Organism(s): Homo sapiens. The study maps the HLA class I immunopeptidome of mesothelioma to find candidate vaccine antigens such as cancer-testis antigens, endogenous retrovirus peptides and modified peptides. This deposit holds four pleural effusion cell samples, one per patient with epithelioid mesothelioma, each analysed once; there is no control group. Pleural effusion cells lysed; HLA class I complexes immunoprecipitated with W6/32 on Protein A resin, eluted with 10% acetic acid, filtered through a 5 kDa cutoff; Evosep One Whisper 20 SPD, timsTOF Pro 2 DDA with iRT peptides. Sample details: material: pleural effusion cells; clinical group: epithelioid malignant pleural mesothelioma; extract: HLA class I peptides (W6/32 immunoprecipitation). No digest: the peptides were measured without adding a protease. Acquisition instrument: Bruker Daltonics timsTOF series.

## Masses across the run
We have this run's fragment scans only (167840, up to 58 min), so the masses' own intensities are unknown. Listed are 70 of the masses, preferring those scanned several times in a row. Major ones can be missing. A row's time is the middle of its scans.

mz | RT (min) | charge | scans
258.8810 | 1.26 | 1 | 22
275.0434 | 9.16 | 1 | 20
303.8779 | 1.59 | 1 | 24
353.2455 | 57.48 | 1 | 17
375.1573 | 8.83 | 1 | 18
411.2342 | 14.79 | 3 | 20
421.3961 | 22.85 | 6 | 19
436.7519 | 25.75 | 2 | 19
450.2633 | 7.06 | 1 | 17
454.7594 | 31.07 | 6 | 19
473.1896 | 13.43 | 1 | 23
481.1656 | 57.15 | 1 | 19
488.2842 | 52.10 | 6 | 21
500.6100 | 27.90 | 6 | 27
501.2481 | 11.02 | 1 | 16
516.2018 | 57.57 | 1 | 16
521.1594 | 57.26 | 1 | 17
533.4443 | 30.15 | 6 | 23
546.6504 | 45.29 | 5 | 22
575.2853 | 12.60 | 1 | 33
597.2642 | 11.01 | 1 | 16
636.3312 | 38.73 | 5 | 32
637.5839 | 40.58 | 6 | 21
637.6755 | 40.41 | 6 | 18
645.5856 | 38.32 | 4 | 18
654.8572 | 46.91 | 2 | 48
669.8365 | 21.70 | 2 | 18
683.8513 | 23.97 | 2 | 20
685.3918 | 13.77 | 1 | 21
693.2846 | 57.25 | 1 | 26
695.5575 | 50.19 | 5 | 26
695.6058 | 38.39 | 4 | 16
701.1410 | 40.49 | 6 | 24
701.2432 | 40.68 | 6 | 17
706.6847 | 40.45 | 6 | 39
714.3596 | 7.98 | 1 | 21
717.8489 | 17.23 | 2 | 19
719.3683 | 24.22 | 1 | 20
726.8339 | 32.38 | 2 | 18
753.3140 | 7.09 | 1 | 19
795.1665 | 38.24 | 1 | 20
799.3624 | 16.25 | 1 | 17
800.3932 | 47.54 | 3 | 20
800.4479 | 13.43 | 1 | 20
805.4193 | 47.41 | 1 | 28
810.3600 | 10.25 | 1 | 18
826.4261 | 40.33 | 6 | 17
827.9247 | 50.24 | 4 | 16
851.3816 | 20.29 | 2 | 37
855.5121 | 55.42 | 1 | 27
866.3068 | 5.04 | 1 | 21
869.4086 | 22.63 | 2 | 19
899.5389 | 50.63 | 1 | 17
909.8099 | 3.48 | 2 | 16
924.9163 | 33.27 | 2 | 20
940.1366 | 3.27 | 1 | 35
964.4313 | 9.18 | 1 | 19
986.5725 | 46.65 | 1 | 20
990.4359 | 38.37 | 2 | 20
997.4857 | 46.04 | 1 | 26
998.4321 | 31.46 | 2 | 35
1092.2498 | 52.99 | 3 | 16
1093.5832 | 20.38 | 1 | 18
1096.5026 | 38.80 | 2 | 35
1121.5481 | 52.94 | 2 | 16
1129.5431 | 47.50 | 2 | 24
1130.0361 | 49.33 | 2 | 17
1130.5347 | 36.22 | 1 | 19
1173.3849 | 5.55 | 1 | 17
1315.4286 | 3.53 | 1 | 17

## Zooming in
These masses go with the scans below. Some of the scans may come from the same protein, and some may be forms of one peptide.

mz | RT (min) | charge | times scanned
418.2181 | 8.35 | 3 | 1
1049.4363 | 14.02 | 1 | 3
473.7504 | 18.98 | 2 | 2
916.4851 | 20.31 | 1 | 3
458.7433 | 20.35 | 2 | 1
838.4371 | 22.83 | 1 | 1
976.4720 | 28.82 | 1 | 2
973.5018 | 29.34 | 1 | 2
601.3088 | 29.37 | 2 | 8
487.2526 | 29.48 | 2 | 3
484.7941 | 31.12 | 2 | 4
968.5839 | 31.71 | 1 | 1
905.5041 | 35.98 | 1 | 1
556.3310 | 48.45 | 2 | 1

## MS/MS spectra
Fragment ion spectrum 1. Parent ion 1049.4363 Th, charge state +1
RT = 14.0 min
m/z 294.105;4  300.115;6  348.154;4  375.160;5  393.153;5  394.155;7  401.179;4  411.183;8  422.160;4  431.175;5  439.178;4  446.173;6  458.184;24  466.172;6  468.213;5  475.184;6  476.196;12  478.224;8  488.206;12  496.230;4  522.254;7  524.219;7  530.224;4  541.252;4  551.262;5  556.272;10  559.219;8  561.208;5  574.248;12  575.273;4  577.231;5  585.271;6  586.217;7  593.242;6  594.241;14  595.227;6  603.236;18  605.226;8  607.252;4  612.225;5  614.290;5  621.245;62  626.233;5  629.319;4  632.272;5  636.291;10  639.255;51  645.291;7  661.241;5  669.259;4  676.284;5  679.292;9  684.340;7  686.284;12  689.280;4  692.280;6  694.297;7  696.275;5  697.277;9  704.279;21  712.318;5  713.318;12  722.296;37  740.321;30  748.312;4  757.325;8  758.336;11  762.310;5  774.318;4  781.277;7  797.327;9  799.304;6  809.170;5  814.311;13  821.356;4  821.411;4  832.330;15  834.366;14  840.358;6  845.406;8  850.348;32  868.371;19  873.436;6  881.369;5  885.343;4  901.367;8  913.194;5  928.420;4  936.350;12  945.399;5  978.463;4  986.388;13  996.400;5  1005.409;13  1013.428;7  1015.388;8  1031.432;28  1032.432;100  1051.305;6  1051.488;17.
Peak annotations:
  375.16 b4
  411.18 y3
  458.18 b5-H2O
  476.20 b5
  574.25 y4
  621.25 b6-H2O
  639.26 b6
  712.32 a7
  722.30 b7-H2O
  740.32 b7
  840.36 a8
  850.35 b8-H2O
  868.37 b8
  1031.43 precursor-H2O
  1032.43 precursor-NH3
Peptide: DTTGTYTQY
How sure: 0.99
Source protein: Integrin beta-4 (ITGB4, P16144)

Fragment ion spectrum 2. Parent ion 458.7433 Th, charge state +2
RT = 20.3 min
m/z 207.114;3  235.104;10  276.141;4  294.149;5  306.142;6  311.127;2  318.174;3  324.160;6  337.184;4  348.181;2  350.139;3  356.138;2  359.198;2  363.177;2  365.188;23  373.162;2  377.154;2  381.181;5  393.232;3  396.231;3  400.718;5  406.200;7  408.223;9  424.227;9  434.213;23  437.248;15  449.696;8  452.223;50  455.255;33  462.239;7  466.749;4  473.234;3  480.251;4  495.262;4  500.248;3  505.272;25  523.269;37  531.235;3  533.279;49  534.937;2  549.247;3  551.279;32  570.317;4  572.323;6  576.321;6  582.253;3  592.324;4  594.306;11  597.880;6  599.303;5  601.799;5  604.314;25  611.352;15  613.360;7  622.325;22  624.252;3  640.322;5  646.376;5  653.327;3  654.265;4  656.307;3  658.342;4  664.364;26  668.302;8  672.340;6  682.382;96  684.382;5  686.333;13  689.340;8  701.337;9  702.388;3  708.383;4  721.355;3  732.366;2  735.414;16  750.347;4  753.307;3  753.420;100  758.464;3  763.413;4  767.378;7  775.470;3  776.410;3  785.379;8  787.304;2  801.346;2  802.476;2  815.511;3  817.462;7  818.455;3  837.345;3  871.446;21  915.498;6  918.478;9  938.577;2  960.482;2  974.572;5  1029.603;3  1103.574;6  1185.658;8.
Peak annotations:
  207.11 a2
  235.10 b2
  294.15 int(GVH)
  306.14 b3
  324.16 int(VHS)
  363.18 b4
  365.19 int(AGVH)
  381.18 int(GVHS)
  437.25 y4-H2O
  455.26 y4
  462.24 b5
  599.30 b6
  611.35 y6
  664.36 y7-H2O
  668.30 b7-H2O
  682.38 y7
  686.33 b7
  735.41 y8-H2O
  753.42 y8
  767.38 b8-H2O
  785.38 b8
Peptide: YAAGVHSVL
How sure: 0.99
Source protein: AP-5 complex subunit zeta-1 (AP5Z1, O43299)

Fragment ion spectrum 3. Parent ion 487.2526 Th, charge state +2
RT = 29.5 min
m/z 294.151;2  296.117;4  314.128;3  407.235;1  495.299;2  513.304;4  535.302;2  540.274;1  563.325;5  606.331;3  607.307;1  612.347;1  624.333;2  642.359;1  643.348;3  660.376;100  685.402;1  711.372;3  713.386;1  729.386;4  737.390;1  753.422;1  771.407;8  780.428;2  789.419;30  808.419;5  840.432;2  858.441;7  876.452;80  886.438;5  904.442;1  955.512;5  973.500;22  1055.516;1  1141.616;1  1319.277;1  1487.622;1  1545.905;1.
Peak annotations:
  296.12 b3-H2O
  314.13 b3
  495.30 int(PGRLA)
  563.33 y5
  643.35 y6-NH3
  660.38 y6
  737.39 b7
  771.41 y7-H2O
  780.43 a8
  789.42 y7
  808.42 b8
  858.44 y8-H2O
  876.45 y8
  973.50 precursor
Peptide: PSEPGRLAF
How sure: 0.99
Source protein: Integrin beta-4 (ITGB4, P16144)

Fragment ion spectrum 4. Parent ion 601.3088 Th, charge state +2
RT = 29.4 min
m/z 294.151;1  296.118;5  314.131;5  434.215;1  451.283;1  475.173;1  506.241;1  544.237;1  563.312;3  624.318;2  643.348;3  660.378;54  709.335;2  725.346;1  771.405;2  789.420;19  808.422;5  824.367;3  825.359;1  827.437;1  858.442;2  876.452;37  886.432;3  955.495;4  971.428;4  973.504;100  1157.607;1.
Compared with scan 3, this peptide measures about 228.11 Da heavier. The peaks in common include scan 3's y6, y7 and y8.
Peak annotations:
  296.12 int(PSE-H2O)
  314.13 int(PSE)
  643.35 y6-NH3
  660.38 y6
  771.41 y7-H2O
  789.42 y7
  858.44 y8-H2O
  876.45 y8
  955.50 y9-H2O
  973.50 y9
Peptide: EVPSEPGRLAF
How sure: 0.99
Source protein: Integrin beta-4 (ITGB4, P16144)

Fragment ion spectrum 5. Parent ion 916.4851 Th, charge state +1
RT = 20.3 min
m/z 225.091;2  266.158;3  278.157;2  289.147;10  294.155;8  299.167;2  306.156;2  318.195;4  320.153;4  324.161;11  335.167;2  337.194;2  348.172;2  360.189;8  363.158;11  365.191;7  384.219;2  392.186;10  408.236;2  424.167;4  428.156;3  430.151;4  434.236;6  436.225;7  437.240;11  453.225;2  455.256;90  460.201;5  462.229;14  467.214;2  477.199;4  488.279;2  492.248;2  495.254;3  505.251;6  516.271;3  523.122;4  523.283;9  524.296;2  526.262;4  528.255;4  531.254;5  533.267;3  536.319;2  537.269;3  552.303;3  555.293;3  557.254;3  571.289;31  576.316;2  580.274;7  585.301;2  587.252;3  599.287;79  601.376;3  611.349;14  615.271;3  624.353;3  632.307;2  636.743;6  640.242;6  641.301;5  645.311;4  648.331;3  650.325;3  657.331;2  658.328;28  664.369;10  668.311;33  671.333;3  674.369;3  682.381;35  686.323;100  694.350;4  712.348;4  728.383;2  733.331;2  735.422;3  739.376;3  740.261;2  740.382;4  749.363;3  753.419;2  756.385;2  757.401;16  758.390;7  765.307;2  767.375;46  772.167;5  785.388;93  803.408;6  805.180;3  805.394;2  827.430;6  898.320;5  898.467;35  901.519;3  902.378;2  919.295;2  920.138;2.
Same neutral mass as scan 2, in a different charge state and at about the same time. The peaks in common include that scan's b5, b7, b8, y4, y6, y7 and y8.
Peak annotations:
  294.16 int(GVH)
  299.17 int(AAGV)
  306.16 int(VHS-H2O)
  318.20 y3
  324.16 int(VHS)
  335.17 a4
  363.16 b4
  365.19 int(AGVH)
  434.24 a5
  437.24 y4-H2O
  455.26 y4
  462.23 b5
  536.32 y5-H2O
  571.29 a6
  599.29 b6
  611.35 y6
  658.33 a7
  664.37 y7-H2O
  668.31 b7-H2O
  682.38 y7
  686.32 b7
  753.42 y8
  757.40 a8
  767.38 b8-H2O
  785.39 b8
  898.47 precursor-H2O
Peptide: YAAGVHSVL
How sure: 0.99
Source protein: AP-5 complex subunit zeta-1 (AP5Z1, O43299)

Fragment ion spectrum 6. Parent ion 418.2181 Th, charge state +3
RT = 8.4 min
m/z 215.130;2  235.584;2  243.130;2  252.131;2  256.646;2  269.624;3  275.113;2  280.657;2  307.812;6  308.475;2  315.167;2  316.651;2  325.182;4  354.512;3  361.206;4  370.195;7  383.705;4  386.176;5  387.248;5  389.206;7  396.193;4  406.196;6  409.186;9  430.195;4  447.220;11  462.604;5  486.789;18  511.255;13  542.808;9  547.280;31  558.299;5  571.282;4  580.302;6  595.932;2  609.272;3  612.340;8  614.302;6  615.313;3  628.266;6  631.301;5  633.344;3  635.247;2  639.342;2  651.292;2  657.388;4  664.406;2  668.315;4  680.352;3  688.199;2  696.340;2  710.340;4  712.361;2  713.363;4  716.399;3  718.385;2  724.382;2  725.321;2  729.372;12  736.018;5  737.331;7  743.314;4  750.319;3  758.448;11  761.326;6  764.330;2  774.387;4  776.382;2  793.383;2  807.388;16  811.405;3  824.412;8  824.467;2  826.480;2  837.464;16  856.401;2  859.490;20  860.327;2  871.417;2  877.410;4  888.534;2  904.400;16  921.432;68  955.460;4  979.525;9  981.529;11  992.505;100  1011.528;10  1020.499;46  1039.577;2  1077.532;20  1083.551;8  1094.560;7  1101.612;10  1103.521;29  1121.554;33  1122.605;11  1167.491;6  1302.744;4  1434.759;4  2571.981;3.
Peak annotations:
  315.17 int(NVT)
  409.19 b3
  558.30 y9(2+)
  651.29 b5
  716.40 y6
  807.39 b6
  904.40 b7-NH3
  921.43 b7
  992.51 a8
  1020.50 b8
  1103.52 b9-H2O
  1121.55 b9
Peptide: HRDQNRNVTL
How sure: 0.90
Source protein: Amyloid beta precursor protein binding family B member 1 (APBB1, O00213)

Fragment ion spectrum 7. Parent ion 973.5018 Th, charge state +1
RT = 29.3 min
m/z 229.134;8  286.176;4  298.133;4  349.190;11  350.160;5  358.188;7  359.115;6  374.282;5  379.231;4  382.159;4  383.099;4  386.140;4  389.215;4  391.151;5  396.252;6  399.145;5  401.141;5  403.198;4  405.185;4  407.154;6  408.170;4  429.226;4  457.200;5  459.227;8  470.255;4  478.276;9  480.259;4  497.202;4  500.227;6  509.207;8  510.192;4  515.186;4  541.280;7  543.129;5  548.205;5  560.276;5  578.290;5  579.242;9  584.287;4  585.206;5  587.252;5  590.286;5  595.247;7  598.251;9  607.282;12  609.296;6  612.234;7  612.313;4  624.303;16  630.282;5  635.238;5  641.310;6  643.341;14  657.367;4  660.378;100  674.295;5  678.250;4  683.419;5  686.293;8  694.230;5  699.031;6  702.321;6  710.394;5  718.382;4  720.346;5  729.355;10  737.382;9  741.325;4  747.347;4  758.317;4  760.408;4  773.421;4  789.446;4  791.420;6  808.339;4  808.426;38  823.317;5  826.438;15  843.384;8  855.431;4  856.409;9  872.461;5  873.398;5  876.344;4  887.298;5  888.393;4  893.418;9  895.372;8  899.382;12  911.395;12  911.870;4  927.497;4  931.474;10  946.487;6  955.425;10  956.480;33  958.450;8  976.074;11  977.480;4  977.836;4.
Same neutral mass as scan 3, at another charge and at about the same time. Recurring here: that scan's b7, b8 and y6.
Peak annotations:
  607.28 b6-NH3
  624.30 b6
  643.34 y6-NH3
  660.38 y6
  720.35 b7-NH3
  737.38 b7
  808.43 b8
  956.48 precursor-NH3
Peptide: PSEPGRLAF
How sure: 0.99
Source protein: Integrin beta-4 (ITGB4, P16144)

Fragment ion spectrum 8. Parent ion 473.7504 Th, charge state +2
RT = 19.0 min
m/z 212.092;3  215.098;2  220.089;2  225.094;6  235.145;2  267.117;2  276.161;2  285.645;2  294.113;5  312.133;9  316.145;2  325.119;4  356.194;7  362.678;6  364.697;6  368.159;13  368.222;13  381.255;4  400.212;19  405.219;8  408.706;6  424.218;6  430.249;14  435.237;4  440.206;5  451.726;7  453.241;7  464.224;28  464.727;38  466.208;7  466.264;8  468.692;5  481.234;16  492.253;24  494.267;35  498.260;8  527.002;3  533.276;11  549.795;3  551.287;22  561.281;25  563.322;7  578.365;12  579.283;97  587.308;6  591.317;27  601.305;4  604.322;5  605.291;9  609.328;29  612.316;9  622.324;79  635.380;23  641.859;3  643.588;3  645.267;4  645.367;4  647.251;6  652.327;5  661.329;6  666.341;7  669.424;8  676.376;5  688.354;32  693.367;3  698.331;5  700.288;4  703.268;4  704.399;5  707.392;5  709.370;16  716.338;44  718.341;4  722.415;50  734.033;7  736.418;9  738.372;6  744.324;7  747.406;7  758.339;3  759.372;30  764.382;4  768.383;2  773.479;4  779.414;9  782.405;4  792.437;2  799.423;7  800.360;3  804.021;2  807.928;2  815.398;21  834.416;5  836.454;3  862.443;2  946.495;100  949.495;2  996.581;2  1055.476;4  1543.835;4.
Peak annotations:
  225.09 b2
  294.11 b3-H2O
  312.13 b3
  368.22 y3
  405.22 int(GPIH)
  430.25 y8(2+)
  466.21 b5
  551.29 a6
  561.28 b6-H2O
  578.37 y5
  579.28 b6
  635.38 y6
  688.35 a7
  698.33 b7-H2O
  704.40 y7-H2O
  716.34 b7
  722.42 y7
  815.40 b8
  946.50 precursor
Peptide: SHSGPIHVL
How sure: 0.90
Source protein: Transcription factor E2F5 (E2F5, Q15329)

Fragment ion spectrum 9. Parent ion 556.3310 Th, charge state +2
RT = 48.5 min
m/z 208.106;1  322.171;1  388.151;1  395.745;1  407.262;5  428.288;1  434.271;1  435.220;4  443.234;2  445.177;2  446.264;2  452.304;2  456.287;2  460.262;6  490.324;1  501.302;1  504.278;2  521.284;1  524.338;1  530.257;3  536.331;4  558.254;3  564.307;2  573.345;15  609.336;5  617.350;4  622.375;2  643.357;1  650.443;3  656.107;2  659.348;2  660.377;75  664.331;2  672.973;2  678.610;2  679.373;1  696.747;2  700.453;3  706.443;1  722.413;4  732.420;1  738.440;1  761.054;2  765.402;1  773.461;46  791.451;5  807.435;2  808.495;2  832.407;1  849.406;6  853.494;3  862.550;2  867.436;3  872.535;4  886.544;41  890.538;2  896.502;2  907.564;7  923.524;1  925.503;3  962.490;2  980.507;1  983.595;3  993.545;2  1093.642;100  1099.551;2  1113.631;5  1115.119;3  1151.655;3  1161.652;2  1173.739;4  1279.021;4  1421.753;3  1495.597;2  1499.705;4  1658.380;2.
Peak annotations:
  208.11 b2-H2O
  322.17 b3-NH3
  395.75 b7-H2O(2+)
  434.27 b4-H2O
  443.23 y3-NH3
  456.29 int(SIRV)
  460.26 y3
  524.34 int(PIISI)
  573.35 y4
  643.36 y5-NH3
  660.38 y5
  773.46 y6
  808.50 b7
  886.54 y7
  890.54 b8-NH3
  907.56 b8
  983.60 y8
Peptide: QPIISIRVW
How sure: 0.99
Source protein: Amyloid beta precursor protein binding family B member 1 (APBB1, O00213)

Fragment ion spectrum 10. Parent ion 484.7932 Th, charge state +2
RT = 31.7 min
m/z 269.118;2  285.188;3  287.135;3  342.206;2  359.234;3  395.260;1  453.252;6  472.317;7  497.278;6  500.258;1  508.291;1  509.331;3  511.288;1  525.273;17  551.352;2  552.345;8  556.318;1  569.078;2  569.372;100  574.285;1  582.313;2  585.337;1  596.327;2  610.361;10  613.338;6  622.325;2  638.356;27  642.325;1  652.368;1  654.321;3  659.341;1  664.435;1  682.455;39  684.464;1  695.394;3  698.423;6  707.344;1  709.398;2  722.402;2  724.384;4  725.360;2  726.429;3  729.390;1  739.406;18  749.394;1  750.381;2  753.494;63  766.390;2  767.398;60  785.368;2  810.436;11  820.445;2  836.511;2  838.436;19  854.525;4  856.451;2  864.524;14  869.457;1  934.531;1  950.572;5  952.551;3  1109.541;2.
Peak annotations:
  269.12 b3-H2O
  285.19 y5(2+)
  287.14 b3
  342.21 y3-NH3
  359.23 y3
  395.26 int(ALPL)
  472.32 y4
  497.28 b5
  552.35 y5-NH3
  569.37 y5
  610.36 b6
  682.46 y6
  753.49 y7
  836.51 y8-H2O
  854.53 y8
Peptide: NTALPLALR
How sure: 0.99
Source protein: AP-5 complex subunit zeta-1 (AP5Z1, O43299)

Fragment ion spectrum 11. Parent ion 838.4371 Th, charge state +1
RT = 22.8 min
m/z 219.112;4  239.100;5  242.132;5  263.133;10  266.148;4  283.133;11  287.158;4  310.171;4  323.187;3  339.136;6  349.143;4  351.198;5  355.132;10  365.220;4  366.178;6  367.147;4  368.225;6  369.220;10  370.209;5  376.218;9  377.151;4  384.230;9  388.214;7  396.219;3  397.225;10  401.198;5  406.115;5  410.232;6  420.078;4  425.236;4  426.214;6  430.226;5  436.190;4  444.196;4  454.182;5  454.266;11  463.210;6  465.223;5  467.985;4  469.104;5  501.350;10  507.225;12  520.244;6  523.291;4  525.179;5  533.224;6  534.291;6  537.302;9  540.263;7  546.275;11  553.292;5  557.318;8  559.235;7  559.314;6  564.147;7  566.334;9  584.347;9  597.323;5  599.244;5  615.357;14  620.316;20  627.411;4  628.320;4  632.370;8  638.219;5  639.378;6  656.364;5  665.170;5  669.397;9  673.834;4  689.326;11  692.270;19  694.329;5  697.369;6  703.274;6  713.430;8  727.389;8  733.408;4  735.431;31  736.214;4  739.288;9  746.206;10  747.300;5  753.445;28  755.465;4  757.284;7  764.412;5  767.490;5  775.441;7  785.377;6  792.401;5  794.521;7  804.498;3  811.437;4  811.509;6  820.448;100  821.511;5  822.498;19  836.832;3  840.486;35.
Peak annotations:
  339.14 b4
  436.19 b5
  507.23 b6
  557.32 y6
  620.32 b7
  689.33 b8-H2O
Peptide: SHGGPALSL
How sure: 0.99
Source protein: Amyloid beta precursor protein binding family B member 1 (APBB1, O00213)

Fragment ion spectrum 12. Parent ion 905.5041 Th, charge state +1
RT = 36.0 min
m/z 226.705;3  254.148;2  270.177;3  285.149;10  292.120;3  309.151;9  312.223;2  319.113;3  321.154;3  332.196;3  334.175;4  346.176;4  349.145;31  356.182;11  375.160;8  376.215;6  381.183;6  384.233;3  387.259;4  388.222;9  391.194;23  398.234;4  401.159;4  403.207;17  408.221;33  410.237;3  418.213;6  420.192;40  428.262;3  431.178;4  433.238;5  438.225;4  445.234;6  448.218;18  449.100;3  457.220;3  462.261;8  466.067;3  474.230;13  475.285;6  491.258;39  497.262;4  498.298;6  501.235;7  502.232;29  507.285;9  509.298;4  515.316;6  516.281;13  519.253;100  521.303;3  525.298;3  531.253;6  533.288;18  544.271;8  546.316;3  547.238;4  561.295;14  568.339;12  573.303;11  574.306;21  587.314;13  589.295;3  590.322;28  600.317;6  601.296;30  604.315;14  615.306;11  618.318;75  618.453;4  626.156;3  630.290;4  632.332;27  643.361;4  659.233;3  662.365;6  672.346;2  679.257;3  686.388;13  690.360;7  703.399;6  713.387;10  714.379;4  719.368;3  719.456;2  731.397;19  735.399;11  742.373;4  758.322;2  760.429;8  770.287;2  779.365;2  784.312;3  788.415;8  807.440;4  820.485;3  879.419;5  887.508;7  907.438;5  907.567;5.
Peak annotations:
  270.18 y3-H2O
  285.15 int(GQV)
  334.18 b3
  349.15 int(YGQ)
  387.26 y4
  391.19 b4
  398.23 int(GQVL)
  420.19 int(AYGQ)
  448.22 int(YGQV)
  491.26 a5
  498.30 y5-NH3
  501.24 b5-H2O
  502.23 b5-NH3
  515.32 y5
  519.25 b5
  590.32 a6
  600.32 b6-H2O
  601.30 b6-NH3
  618.32 b6
  703.40 a7
  713.39 b7-H2O
  714.38 b7-NH3
  731.40 b7
  735.40 y7
  760.43 a8
  788.42 b8
  887.51 precursor-H2O
Peptide: VAYGQVLGV
How sure: 0.99
Source protein: Protein YIPF4 (YIPF4, Q9BSR8)

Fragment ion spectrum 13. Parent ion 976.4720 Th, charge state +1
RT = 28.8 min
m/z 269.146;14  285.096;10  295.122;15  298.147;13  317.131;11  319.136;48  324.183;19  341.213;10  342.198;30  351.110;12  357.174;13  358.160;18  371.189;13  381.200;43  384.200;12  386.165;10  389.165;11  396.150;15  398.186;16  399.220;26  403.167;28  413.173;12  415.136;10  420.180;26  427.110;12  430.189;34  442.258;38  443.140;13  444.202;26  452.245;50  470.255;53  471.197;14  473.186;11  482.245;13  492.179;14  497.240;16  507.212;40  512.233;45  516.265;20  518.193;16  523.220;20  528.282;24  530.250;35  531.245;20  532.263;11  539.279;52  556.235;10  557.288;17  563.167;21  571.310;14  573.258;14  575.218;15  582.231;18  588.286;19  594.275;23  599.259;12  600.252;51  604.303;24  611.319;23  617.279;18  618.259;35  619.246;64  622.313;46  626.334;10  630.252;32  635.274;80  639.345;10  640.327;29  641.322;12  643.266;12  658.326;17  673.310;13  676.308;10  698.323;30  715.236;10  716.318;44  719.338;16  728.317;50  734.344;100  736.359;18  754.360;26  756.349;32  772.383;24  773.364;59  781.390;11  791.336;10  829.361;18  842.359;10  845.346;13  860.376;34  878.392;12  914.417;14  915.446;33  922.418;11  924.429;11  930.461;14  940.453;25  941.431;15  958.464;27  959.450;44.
Peak annotations:
  319.14 y2
  341.21 int(IVGA)
  342.20 b3
  381.20 b4-H2O
  399.22 b4
  420.18 y3
  442.26 a5
  452.25 b5-H2O
  470.26 b5
  507.21 y4
  539.28 b6-H2O
  557.29 b6
  618.26 y6-NH3
  635.27 y6
  640.33 b7-H2O
  641.32 b7-H2O 13C
  658.33 b7
  716.32 y7-H2O
  734.34 y7
  754.36 b8-H2O
  772.38 b8
  958.46 precursor-H2O
  959.45 precursor-NH3
Peptide: EIVGASTNW
How sure: 0.99
Source protein: Acyl-coenzyme A thioesterase 9, mitochondrial (ACOT9, Q9Y305)

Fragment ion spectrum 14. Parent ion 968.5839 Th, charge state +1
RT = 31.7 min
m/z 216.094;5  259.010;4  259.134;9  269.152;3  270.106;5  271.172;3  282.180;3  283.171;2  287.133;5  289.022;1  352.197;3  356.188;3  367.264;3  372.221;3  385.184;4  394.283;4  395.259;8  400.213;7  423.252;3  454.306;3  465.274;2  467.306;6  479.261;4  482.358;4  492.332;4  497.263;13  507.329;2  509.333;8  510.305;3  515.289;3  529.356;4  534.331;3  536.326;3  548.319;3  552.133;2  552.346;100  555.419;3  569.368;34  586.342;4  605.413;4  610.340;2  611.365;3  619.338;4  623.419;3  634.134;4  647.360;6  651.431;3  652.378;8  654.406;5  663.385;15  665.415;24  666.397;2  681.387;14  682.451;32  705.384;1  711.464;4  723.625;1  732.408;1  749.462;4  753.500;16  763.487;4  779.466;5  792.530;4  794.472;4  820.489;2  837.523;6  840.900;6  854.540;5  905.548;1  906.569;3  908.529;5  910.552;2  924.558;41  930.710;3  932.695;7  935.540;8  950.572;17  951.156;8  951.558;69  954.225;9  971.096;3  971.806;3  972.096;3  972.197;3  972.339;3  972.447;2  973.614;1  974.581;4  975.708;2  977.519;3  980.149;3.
Same neutral mass as scan 10, in a different charge state and at about the same time. Recurring here: scan 10's b3, y5, y6, y7 and y8.
Peak annotations:
  216.09 b2
  259.13 a3
  282.18 int(ALP)
  287.13 b3
  372.22 a4
  395.26 int(ALPL)
  400.21 b4
  454.31 y4-H2O
  479.26 b5-H2O
  497.26 b5
  552.35 y5-NH3
  569.37 y5
  610.34 b6
  663.39 b7-H2O
  665.42 y6-NH3
  681.39 b7
  682.45 y6
  753.50 y7
  794.47 b8
  837.52 y8-NH3
  854.54 y8
  950.57 precursor-H2O
  951.56 precursor-NH3
Peptide: NTALPLALR
How sure: 0.99
Source protein: AP-5 complex subunit zeta-1 (AP5Z1, O43299)

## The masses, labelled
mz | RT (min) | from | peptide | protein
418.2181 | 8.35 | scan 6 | HRDQNRNVTL | APBB1
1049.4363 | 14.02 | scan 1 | DTTGTYTQY | ITGB4
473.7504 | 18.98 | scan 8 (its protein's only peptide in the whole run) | SHSGPIHVL | E2F5 (rests on one peptide)
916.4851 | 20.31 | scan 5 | YAAGVHSVL | AP5Z1
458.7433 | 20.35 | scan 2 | YAAGVHSVL | AP5Z1
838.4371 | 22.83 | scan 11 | SHGGPALSL | APBB1
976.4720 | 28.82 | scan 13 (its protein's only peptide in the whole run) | EIVGASTNW | ACOT9 (rests on one peptide)
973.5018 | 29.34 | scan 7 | PSEPGRLAF | ITGB4
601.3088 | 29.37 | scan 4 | EVPSEPGRLAF | ITGB4
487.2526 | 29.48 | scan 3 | PSEPGRLAF | ITGB4
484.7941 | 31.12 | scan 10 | NTALPLALR | AP5Z1
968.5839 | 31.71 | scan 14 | NTALPLALR | AP5Z1
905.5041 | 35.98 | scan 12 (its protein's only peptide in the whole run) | VAYGQVLGV | YIPF4 (rests on one peptide)
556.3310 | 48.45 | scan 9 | QPIISIRVW | APBB1

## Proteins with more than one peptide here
- Scans 1, 3, 4 and 7: 3 peptides of Integrin beta-4 (ITGB4, P16144). These scans cover residues 291-299 and 1218-1228 of its 1822 residues.
- Scans 2, 5, 10 and 14: 2 peptides of AP-5 complex subunit zeta-1 (AP5Z1, O43299). These scans cover residues 596-604 and 784-792 of its 807 residues.
- Scans 6, 9 and 11: 3 peptides of Amyloid beta precursor protein binding family B member 1 (APBB1, O00213). These scans cover residues 16-24, 84-93 and 445-453 of its 710 residues.